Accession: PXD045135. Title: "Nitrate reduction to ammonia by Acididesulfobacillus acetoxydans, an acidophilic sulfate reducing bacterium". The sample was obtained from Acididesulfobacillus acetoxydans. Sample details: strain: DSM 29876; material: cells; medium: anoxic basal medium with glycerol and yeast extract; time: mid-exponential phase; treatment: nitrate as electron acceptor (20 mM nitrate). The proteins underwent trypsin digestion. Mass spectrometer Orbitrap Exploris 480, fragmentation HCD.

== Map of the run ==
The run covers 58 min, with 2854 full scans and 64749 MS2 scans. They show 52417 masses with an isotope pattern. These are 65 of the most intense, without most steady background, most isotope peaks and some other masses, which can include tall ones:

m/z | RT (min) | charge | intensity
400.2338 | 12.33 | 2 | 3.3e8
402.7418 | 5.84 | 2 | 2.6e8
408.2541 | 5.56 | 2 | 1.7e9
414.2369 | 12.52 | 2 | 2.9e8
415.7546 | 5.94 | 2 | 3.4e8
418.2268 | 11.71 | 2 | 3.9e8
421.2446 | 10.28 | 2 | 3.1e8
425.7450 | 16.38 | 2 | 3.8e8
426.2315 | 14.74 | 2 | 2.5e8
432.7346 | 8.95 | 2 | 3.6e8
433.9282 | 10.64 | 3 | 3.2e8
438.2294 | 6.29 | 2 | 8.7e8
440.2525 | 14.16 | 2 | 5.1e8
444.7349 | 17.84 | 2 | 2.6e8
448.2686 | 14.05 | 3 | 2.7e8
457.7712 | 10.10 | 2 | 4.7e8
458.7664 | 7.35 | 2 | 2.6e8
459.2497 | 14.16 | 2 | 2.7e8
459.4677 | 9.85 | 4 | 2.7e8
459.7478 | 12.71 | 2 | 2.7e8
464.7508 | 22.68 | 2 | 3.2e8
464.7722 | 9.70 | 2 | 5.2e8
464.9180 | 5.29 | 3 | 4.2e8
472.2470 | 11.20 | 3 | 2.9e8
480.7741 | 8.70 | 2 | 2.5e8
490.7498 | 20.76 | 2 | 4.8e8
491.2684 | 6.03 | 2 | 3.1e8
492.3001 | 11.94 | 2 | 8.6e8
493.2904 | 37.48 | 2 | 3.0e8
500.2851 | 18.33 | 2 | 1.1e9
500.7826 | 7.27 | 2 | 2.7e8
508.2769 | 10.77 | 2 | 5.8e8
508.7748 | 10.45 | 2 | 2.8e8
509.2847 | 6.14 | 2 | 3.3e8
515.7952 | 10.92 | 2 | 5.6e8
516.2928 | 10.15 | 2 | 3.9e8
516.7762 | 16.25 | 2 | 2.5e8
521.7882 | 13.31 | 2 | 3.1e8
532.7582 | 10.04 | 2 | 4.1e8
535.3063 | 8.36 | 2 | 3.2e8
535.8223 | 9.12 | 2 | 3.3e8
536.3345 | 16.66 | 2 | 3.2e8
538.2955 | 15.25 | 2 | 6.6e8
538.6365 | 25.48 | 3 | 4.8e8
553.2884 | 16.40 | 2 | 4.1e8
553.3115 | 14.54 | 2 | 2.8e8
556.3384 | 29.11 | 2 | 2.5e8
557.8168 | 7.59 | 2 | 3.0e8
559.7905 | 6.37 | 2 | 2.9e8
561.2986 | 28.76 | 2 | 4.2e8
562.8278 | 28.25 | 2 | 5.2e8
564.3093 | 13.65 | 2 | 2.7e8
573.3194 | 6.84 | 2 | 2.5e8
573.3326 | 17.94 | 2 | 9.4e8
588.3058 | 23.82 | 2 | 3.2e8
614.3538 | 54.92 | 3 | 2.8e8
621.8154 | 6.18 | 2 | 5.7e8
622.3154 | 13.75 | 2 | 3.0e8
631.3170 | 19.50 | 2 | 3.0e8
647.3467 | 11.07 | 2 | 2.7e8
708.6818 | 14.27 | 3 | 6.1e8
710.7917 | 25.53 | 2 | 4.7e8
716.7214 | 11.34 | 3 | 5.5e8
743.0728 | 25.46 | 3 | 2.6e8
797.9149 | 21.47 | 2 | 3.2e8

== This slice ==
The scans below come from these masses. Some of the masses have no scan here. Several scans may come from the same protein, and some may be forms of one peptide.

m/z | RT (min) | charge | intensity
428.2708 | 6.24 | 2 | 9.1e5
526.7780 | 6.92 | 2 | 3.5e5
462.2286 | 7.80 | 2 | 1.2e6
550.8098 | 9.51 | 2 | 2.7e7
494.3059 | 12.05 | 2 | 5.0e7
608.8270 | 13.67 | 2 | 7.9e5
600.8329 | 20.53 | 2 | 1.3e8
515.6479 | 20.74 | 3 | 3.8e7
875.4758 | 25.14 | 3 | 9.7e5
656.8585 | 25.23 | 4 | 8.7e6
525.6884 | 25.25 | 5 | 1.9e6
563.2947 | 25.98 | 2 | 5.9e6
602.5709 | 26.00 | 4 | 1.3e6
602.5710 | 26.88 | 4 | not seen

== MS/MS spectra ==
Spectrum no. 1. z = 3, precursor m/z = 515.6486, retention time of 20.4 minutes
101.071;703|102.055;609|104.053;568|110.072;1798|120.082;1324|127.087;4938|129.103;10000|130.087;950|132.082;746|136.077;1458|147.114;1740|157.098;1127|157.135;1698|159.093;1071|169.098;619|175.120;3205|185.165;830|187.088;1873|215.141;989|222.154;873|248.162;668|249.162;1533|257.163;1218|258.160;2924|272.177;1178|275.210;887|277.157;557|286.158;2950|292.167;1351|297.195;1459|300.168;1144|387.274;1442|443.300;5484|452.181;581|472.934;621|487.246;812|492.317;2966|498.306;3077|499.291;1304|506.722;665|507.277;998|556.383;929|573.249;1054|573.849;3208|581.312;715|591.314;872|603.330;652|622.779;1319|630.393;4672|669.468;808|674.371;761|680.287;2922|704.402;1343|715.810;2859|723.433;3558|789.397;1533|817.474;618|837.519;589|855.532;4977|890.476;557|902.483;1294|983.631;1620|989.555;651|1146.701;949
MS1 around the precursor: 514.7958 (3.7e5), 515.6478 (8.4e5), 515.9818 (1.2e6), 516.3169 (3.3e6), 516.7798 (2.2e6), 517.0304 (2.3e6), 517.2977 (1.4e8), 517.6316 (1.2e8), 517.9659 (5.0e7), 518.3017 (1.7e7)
Matched peaks: y1 +K at 147.11; y2 +K at 275.21; y4 +PA at 443.30; y4^2+ at 222.15; y5 +L at 556.38; y6 +I at 669.47; y8 +GE at 855.53; y9 +K at 983.63; y9^2+ at 492.32; y10 +Y at 1146.70; y10^2+ at 573.85; y11^2+ +I at 630.39; y12^2+ +W at 723.43; b2 +VW at 286.16; b8 at 989.56; y1-18 at 129.10; y1-17 at 130.09; y8-18 at 837.52; a2 at 258.16; internal PAK at 297.20; Imm-E at 102.06; Imm-Y at 136.08; Imm-W at 159.09
Call: VWIYKGEILPAKK - 99%
Source protein: Small ribosomal subunit protein uS3 (rpsC, A0A8S0XVA3)

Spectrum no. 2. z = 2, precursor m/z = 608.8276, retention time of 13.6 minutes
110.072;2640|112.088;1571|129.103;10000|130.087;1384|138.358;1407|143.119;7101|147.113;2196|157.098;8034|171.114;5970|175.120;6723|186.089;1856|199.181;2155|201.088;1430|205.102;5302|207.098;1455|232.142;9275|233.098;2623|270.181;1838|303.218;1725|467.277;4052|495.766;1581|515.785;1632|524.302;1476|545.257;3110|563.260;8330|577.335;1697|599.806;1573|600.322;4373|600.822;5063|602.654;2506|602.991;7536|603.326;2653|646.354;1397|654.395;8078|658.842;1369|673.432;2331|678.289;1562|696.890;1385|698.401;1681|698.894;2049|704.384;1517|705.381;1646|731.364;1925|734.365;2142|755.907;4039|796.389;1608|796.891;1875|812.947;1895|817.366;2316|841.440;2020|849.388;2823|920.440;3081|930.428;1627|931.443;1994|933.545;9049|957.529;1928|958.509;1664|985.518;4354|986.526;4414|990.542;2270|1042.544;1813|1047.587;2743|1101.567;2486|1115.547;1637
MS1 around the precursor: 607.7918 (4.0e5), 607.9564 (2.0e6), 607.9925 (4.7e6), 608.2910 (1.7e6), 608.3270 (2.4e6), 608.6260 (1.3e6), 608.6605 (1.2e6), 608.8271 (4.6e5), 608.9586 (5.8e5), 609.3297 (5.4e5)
Matched peaks: y1 +R at 175.12; y2 +G at 232.14; y4 +W[+15.9949]E at 563.26; y5 +D at 678.29; b2 +VG at 157.10; b3 +I at 270.18; b6 +IRD at 654.40; b8 +W[+15.9949]E at 985.52; b9 +G at 1042.54; y6-17 at 817.37; a2 at 129.10; parent-17^2+ at 600.32; Imm-R-17 at 112.09; parent-17^2+ 13C at 600.82; b8 13C at 986.53
Call: VGIIRDW[+15.9949]EGR - 70%
Source protein: Small ribosomal subunit protein uS3 (rpsC, A0A8S0XVA3), if the peptide is right

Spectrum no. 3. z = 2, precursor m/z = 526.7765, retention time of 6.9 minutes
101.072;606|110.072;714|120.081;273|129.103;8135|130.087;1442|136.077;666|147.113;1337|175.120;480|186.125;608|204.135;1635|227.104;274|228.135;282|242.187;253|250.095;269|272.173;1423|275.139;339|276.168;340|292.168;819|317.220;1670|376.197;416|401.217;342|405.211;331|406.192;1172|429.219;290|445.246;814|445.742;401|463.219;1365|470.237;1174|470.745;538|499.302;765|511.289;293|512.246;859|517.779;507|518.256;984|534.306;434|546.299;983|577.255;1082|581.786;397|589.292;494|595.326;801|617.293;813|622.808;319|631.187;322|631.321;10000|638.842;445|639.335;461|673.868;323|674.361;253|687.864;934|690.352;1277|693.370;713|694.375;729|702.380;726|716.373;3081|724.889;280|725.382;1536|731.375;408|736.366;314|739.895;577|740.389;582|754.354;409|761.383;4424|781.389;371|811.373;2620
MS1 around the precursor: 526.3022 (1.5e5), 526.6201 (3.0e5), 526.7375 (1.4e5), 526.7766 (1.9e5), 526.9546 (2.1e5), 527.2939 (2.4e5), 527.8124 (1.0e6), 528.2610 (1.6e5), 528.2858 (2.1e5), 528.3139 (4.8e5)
Matched peaks: y1 +R at 175.12; y2 +T at 276.17; y3 +E at 405.21; y5 +GD at 577.26; y6 +L at 690.35; y7 +A at 761.38; y8^2+ +K at 445.25; b2 +YK at 292.17; b2-17 at 275.14; b6-17 at 631.32; parent-18^2+ at 517.78; parent-17^2+ at 518.26; Imm-Y at 136.08
Call: YKALGDETR - 99%
Source protein: HTH ArsR-type DNA-binding domain protein (DEACI_1446, A0A8S0Y321)

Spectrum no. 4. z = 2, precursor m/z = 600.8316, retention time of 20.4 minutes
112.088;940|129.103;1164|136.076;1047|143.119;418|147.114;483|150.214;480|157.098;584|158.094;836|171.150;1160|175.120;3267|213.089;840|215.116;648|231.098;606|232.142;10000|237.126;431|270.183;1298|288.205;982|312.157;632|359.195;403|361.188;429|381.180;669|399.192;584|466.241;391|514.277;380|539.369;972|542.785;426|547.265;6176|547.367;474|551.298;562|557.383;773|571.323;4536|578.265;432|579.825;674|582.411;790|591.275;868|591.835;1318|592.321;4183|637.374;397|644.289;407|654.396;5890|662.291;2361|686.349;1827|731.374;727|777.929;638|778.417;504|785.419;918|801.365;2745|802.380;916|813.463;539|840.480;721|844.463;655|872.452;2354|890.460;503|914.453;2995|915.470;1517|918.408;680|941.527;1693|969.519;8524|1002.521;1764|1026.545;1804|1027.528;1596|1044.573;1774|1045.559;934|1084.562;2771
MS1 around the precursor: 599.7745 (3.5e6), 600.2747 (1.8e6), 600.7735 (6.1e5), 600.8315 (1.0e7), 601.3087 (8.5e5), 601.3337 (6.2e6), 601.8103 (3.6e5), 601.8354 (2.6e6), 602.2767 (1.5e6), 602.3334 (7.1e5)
Matched peaks: y1 +R at 175.12; y2 +G at 232.14; y3 +E at 361.19; y4 +W at 547.27; y5 +D at 662.29; y7^2+ +IR at 466.24; y8 +I at 1044.57; y9^2+ +G at 551.30; b2 +VG at 157.10; b3 +I at 270.18; b5 +IR at 539.37; b6 +D at 654.40; b7 +W at 840.48; b8 +E at 969.52; b9 +G at 1026.55; y1-17 at 158.09; y2-17 at 215.12; y5-18 at 644.29; y6-17 at 801.37; y7-17 at 914.45; y8-17 at 1027.53; y8-17^2+ at 514.28; y9-17 at 1084.56; y9-17^2+ at 542.79; b6-17 at 637.37; a2 at 129.10; a8 at 941.53; parent-17^2+ at 592.32; Imm-R-17 at 112.09
Call: VGIIRDWEGR - 99%
Source protein: Small ribosomal subunit protein uS3 (rpsC, A0A8S0XVA3)
Another precursor seems to contribute: ETVSVDPADLR [z=2] - b2 at 231.10; y2 at 288.21; y5 at 571.32; y6 at 686.35; y7 at 785.42; y8 at 872.45

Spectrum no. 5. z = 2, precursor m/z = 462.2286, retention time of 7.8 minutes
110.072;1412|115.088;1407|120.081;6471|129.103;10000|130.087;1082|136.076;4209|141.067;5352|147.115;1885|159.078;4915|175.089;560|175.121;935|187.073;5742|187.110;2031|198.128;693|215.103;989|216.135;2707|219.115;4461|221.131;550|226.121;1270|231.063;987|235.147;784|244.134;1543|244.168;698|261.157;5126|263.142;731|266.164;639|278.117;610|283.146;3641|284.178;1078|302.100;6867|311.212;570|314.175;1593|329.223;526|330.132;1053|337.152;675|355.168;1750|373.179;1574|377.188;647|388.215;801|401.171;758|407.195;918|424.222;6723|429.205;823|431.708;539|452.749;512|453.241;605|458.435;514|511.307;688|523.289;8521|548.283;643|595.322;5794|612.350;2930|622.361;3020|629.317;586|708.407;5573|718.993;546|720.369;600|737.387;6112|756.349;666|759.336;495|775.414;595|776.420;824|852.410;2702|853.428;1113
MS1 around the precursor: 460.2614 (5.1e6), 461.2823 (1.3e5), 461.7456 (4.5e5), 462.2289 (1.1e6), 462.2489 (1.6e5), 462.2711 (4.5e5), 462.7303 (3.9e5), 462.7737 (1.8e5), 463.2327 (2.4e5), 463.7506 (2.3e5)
Matched peaks: y1 +K at 147.12; y2 +N at 261.16; y3 +Y at 424.22; y4 +V at 523.29; y5 +V at 622.36; y6 +D at 737.39; y7 +D at 852.41; b2 +AD at 187.07; b3 +D at 302.10; b4 +V at 401.17; y1-18 at 129.10; y1-17 at 130.09; y2-17 at 244.13; y3-17 at 407.20; y6-17 at 720.37; b7-18 at 759.34; a2 at 159.08; internal DV-28 at 187.11; internal DV at 215.10; internal DD at 231.06; internal VY-28 at 235.15; internal VY at 263.14; internal YN at 278.12; internal DVV at 314.18; internal DDV at 330.13; internal VYN at 377.19; Imm-Y at 136.08
Call: ADDVVYNK - 99%
Source protein: DUF86 domain-containing protein (DEACI_1709, A0A8S0Y3Z9)

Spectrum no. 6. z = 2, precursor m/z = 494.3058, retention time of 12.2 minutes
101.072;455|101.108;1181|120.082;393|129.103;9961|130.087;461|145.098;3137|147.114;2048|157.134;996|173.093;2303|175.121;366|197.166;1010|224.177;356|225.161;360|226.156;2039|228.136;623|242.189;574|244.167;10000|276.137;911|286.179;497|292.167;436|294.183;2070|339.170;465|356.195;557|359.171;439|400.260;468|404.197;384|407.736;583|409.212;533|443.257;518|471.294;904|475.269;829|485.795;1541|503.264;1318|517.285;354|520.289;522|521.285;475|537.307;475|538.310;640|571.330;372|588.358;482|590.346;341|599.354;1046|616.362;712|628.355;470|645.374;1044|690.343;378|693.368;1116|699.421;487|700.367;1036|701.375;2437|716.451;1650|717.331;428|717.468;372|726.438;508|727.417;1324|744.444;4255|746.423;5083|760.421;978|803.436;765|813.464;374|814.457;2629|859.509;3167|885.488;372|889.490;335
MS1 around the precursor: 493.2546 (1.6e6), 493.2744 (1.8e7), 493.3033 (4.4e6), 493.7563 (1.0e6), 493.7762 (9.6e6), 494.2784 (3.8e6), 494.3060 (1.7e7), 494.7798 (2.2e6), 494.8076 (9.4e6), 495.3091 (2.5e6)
Matched peaks: y1 +K at 147.11; y2 +P at 244.17; y4 +GV at 400.26; y5 +A at 471.29; y6 +Q at 599.35; y7 +F at 746.42; y8 +L at 859.51; b2 +KL at 242.19; b5 +FQA at 588.36; b6 +G at 645.37; b7 +V at 744.44; y1-18 at 129.10; y1-17 at 130.09; y2-18 at 226.16; b2-18 at 224.18; b2-17 at 225.16; b5-17 at 571.33; b6-17 at 628.36; b7-18 at 726.44; b7-17 at 727.42; a1 at 101.11; a7 at 716.45; parent-17^2+ at 485.80; internal AGV at 228.14; internal FQ at 276.14; internal QAGV at 356.20; internal FQAG at 404.20; Imm-Q at 101.07; Imm-F at 120.08
Call: KLFQAGVPK - 99%
Source protein: Small ribosomal subunit protein uS3 (rpsC, A0A8S0XVA3)
Another precursor seems to contribute: TAIYKDFK [z=2] - b2 at 173.09; b3 at 286.18; y2 at 294.18; y3 at 409.21; y4 at 537.31; y5 at 700.37

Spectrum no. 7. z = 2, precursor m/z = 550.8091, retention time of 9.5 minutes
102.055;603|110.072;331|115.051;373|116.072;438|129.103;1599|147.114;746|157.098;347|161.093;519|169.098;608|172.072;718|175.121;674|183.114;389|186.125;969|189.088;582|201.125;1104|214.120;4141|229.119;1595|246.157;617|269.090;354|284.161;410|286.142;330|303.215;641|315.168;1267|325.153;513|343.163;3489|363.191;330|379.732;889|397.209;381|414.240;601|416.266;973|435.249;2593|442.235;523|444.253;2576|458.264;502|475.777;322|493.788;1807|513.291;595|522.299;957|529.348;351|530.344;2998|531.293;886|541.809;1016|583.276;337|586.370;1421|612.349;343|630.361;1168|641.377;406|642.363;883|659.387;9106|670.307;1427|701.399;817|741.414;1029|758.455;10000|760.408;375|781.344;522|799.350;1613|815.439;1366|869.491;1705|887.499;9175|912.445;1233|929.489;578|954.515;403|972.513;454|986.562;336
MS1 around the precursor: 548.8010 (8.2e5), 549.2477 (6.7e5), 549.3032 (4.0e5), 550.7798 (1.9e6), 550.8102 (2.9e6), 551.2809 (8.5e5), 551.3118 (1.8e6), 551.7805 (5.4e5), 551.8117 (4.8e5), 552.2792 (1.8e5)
Matched peaks: y1 +K at 147.11; y2 +R at 303.22; y4 +NL at 530.34; y5 +E at 659.39; y6 +V at 758.46; y6^2+ at 379.73; y7 +E at 887.50; y7^2+ at 444.25; y8 +V at 986.56; y8^2+ at 493.79; y9^2+ +G at 522.30; b2 +GG at 115.05; b3 +V at 214.12; b4 +E at 343.16; b5 +V at 442.24; y1-18 at 129.10; y5-18 at 641.38; y5-17 at 642.36; y7-18 at 869.49; y7-18^2+ at 435.25; y9-18^2+ at 513.29; b4-18 at 325.15; a3 at 186.13; a4 at 315.17; a5 at 414.24; parent-18^2+ at 541.81; internal GV at 157.10; internal VE-28 at 201.13; internal VE at 229.12; internal GVE at 286.14; Imm-E at 102.06
Call: GGVEVENLRK - 99%
Source protein: Small ribosomal subunit protein uS3 (rpsC, A0A8S0XVA3)
Another precursor seems to contribute: GNNGGDGLAVAR [z=2] - b2 at 172.07; y1 at 175.12; y2 at 246.16; y4 at 416.27; y5 at 529.35; y6 at 586.37; y7 at 701.40; y9 at 815.44; y10 at 929.49

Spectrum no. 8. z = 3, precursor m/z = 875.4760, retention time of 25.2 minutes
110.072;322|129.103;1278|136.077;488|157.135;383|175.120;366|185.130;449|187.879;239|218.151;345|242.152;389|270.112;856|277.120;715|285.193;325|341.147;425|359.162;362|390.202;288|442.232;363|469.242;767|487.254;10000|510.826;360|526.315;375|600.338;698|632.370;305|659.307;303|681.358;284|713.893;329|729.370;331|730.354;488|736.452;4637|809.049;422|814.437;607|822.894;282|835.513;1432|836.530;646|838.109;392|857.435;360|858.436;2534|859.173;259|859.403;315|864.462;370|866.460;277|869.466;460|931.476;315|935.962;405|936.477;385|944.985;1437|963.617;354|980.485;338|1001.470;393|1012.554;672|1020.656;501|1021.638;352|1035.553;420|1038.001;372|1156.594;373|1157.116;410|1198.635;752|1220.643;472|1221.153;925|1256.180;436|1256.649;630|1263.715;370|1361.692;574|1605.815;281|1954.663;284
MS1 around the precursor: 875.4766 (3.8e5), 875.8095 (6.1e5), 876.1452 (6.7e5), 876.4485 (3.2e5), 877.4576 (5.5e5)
Matched peaks: y1 +R at 175.12; y4 +HTL at 526.32; y6 +PL at 736.45; y7 +V at 835.51; y8 +K at 963.62; y9 +G at 1020.66; y9^2+ at 510.83; y11 +NE at 1263.72; y11^2+ at 632.37; y12^2+ +Y at 713.89; y17^2+ at 1035.55; y19^2+ +EI at 1156.59; y21^2+ +GA at 1220.64; y22^2+ +A at 1256.18; b2 +LA at 185.13; b3 +G at 242.15; b5 +AE at 442.23; b10 at 1012.55; b11 +W at 1198.64; b12 +Y at 1361.69; b12^2+ at 681.36; b17^2+ at 944.99; b9-17 at 866.46; b13-18^2+ at 729.37; b15-17^2+ at 822.89; b17-18^2+ at 935.96; b17-17^2+ at 936.48; a2 at 157.14; parent-18^3+ at 869.47; internal GKV at 285.19; Imm-H at 110.07; Imm-Y at 136.08; y21^2+ 13C at 1221.15
Call: LAGAEIARTEWYNEGKVPLHTLR - 99%
Source protein: Small ribosomal subunit protein uS3 (rpsC, A0A8S0XVA3)

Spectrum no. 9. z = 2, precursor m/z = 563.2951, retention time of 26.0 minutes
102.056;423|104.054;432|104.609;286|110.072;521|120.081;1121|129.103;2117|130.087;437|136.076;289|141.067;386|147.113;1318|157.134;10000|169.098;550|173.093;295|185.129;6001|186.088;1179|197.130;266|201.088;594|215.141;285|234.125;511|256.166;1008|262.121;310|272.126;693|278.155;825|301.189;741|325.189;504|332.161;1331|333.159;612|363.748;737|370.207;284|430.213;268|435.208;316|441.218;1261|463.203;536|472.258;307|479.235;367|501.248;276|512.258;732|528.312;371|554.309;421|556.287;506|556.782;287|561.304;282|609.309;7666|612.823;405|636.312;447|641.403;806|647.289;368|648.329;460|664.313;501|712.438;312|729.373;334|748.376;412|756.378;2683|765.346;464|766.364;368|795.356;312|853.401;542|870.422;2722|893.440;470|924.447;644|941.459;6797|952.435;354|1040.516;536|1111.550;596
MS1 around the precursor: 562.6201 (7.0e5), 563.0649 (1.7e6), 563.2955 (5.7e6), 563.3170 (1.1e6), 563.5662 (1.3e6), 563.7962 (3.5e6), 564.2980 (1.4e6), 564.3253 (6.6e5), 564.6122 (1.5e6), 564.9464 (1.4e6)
Matched peaks: y1 +K at 147.11; y2 +M at 278.16; y3 +Y at 441.22; y4 +A at 512.26; y5 +P at 609.31; y6 +F at 756.38; y7 +N at 870.42; y8 +A at 941.46; b2 +AL at 185.13; b3 +A at 256.17; b4 +N at 370.21; y1-18 at 129.10; y1-17 at 130.09; y7-17 at 853.40; a2 at 157.13; internal PA at 169.10; internal AN at 186.09; internal NF-28 at 234.13; internal NF at 262.12; internal PAY at 332.16; internal ANF at 333.16; internal ANFP at 430.21; internal PAYM at 463.20; internal FPAY at 479.24; Imm-M at 104.05; Imm-F at 120.08; Imm-Y at 136.08
Call: ALANFPAYMK - 99%
Source protein: Alkylhydroperoxidase AhpD core domain protein (DEACI_1456, A0A8S0Y323)
Another precursor seems to contribute: IKKEAAIAEAIAFKETEMQK [z=4] - b6 at 641.40; y6 at 765.35; y7 at 893.44; y8 at 1040.52; y9 at 1111.55

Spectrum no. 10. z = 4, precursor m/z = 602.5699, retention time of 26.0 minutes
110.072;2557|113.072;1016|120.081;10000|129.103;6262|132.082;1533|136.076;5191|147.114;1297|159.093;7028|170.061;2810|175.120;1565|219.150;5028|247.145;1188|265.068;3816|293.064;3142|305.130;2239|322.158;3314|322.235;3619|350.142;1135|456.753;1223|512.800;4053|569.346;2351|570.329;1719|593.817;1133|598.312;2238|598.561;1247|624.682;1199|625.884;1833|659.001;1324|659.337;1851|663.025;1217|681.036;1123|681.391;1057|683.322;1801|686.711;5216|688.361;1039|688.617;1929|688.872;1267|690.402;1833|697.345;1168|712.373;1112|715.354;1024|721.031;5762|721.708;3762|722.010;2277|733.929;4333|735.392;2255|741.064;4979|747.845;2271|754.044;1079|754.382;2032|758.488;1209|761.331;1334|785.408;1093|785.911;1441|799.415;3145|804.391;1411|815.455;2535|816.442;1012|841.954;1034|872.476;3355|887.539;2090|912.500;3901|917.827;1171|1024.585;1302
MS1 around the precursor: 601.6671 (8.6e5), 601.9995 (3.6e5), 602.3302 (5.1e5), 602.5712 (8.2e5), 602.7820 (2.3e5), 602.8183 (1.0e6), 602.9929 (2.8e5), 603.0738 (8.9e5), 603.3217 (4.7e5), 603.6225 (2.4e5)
Matched peaks: y1 +K at 147.11; y5^2+ at 322.24; y6 +D at 758.49; y7 +E at 887.54; y8 +H at 1024.59; y8^2+ at 512.80; y9^2+ +L at 569.35; y10^2+ +L at 625.88; y11^2+ +E at 690.40; y12^2+ +S at 733.93; y13^2+ +Y at 815.46; y14^2+ +N at 872.48; y15^3+ +K at 624.68; y16^3+ +D at 663.03; y17^3+ +A at 686.71; y18^3+ +Y at 741.06; b18^3+ at 754.38; y1-18 at 129.10; y11-18^2+ at 681.39; b6-17 at 761.33; b11-18^2+ at 683.32; a2 at 322.16; parent-17^4+ at 598.31; Imm-H at 110.07; Imm-Y at 136.08; Imm-W at 159.09; parent-17^4+ 13C at 598.56
Call: WYADKNYSELLHEDLKVRK - 99%
Source protein: Small ribosomal subunit protein uS3 (rpsC, A0A8S0XVA3)

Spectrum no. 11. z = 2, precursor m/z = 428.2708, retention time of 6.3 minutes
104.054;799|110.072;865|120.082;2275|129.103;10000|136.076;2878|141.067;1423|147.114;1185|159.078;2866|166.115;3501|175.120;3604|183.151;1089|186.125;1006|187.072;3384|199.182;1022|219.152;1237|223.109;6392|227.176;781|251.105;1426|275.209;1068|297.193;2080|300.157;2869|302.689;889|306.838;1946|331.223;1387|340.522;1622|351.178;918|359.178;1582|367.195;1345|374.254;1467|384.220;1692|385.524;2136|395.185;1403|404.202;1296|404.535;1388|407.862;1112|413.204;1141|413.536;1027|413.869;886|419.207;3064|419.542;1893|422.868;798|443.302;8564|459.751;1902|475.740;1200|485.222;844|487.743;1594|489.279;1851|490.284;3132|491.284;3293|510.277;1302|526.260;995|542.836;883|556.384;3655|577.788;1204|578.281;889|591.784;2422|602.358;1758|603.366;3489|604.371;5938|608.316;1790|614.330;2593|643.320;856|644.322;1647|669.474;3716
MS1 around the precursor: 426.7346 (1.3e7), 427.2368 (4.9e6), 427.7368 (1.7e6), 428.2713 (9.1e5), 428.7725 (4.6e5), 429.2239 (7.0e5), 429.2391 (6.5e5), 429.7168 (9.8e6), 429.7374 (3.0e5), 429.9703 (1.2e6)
Against scan 1, the neutral mass is about 689.40 Da lighter. The peaks in common include that scan's y1, y2, y4, y5 and y6. Moved by the same mass: that scan's b8 to 300.16 (b3 here).
Matched peaks: y1 +K at 147.11; y2 +K at 275.21; y4 +PA at 443.30; y5 +L at 556.38; y6 +I at 669.47; b2 +GE at 187.07; b3 +I at 300.16; y1-18 at 129.10; a2 at 159.08; internal PAK at 297.19
Call: GEILPAKK - 95%
Source protein: Small ribosomal subunit protein uS3 (rpsC, A0A8S0XVA3)

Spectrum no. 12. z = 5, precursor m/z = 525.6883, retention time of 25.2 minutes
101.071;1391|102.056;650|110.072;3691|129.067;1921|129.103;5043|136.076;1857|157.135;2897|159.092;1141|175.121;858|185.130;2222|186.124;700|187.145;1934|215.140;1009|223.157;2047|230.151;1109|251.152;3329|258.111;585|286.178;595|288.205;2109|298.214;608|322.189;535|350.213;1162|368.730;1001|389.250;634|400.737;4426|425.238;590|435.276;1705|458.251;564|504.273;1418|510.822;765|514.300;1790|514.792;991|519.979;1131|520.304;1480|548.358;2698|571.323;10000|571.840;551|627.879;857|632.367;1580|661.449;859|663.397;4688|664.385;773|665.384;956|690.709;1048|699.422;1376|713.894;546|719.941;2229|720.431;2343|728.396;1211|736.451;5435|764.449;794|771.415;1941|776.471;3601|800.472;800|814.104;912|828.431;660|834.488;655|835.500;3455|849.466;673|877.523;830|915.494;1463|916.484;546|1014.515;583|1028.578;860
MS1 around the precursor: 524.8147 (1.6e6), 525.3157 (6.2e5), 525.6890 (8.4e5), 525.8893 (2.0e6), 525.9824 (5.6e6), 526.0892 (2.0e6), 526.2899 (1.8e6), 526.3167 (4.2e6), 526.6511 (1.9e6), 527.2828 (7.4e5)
The same neutral mass as scan 8, in a different charge state and at about the same time. The peaks in common include scan 8's b2, y1, y6, y9^2+, y11^2+ and y12^2+.
Matched peaks: y1 +R at 175.12; y2 +L at 288.21; y3 +T at 389.25; y6 +PLH at 736.45; y6^2+ at 368.73; y9^2+ +GKV at 510.82; y11^2+ +NE at 632.37; y12^2+ +Y at 713.89; y17^3+ at 690.71; y18^3+ +I at 728.40; y19^3+ +E at 771.42; y21^3+ +GA at 814.10; b2 +LA at 185.13; y3-18^2+ at 186.12; b8-18 at 764.45; a2 at 157.14; internal GAE at 258.11; Imm-E at 102.06; Imm-H at 110.07; Imm-Y at 136.08; Imm-W at 159.09
Call: LAGAEIARTEWYNEGKVPLHTLR - 99%
Source protein: Small ribosomal subunit protein uS3 (rpsC, A0A8S0XVA3)
Another precursor seems to contribute: HLALILDTKGPEIR [z=3] - b2 at 251.15; b3 at 322.19; b4 at 435.28; y4 at 514.30; b5 at 548.36; y5 at 571.32; y6 at 699.42; b7 at 776.47; y7 at 800.47; b8 at 877.52; y8 at 915.49; y9 at 1028.58

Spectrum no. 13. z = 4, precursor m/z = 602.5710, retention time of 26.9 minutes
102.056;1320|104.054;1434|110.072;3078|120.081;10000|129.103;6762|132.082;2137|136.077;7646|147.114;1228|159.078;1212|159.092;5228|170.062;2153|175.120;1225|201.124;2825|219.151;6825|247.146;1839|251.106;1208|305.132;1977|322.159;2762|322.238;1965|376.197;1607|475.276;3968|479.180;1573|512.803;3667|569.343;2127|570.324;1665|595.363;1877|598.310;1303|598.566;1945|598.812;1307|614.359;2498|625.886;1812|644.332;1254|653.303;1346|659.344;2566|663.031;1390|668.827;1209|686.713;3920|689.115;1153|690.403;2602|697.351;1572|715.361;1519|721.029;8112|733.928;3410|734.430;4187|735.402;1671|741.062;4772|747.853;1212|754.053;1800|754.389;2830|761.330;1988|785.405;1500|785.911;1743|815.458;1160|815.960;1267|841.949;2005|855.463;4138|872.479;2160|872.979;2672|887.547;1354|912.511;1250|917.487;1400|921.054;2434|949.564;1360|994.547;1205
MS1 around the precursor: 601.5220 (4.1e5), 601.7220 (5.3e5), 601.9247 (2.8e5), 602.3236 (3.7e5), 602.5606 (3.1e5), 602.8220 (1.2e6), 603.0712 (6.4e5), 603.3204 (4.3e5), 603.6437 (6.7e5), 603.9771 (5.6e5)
The same precursor as scan 10. Recurring here: that scan's y10^2+, y11^2+, y12^2+, y13^2+, y14^2+, y16^3+, y17^3+ and y18^3+.
Matched peaks: y1 +K at 147.11; y5^2+ at 322.24; y7 +ED at 887.55; y8^2+ +H at 512.80; y9^2+ +L at 569.34; y10^2+ +L at 625.89; y11^2+ +E at 690.40; y12^2+ +S at 733.93; y13^2+ +Y at 815.46; y14^2+ +N at 872.48; y16^3+ +DK at 663.03; y17^3+ +A at 686.71; y18^3+ +Y at 741.06; b18^3+ at 754.39; y1-18 at 129.10; b6-17 at 761.33; a2 at 322.16; parent-17^4+ at 598.31; Imm-E at 102.06; Imm-H at 110.07; Imm-Y at 136.08; Imm-W at 159.09; parent-17^4+ 13C at 598.57; parent-17^4+ 13C2 at 598.81; y12^2+ 13C at 734.43; y13^2+ 13C at 815.96; y14^2+ 13C at 872.98
Call: WYADKNYSELLHEDLKVRK - 99%
Source protein: Small ribosomal subunit protein uS3 (rpsC, A0A8S0XVA3)

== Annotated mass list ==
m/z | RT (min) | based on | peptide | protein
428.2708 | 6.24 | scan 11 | GEILPAKK | rpsC
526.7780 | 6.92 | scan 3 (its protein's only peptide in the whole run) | YKALGDETR | HTH ArsR-type DNA-binding domain protein (A0A8S0Y321) (rests on one peptide)
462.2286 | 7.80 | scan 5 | ADDVVYNK | DUF86 domain-containing protein (A0A8S0Y3Z9)
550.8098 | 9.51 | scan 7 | GGVEVENLRK | rpsC
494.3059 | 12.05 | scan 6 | KLFQAGVPK | rpsC
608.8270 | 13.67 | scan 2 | VGIIRDW[+15.9949]EGR (uncertain) | rpsC, if the peptide is right
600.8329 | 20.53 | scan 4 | VGIIRDWEGR | rpsC
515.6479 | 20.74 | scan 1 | VWIYKGEILPAKK | rpsC
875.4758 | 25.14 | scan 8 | LAGAEIARTEWYNEGKVPLHTLR | rpsC
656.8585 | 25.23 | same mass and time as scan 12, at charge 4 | LAGAEIARTEWYNEGKVPLHTLR | rpsC
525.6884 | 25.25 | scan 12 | LAGAEIARTEWYNEGKVPLHTLR | rpsC
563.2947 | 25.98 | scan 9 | ALANFPAYMK | Alkylhydroperoxidase AhpD core domain protein (A0A8S0Y323)
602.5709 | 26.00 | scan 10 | WYADKNYSELLHEDLKVRK | rpsC
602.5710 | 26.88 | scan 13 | WYADKNYSELLHEDLKVRK | rpsC

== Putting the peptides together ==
- Scans 1, 4, 6, 7, 8, 10, 11, 12 and 13: 7 peptides of Small ribosomal subunit protein uS3 (rpsC, A0A8S0XVA3). These scans cover residues 12-40, 45-53, 79-88, 156-178 and 199-211 of its 219 residues. Scan 2 may belong here too.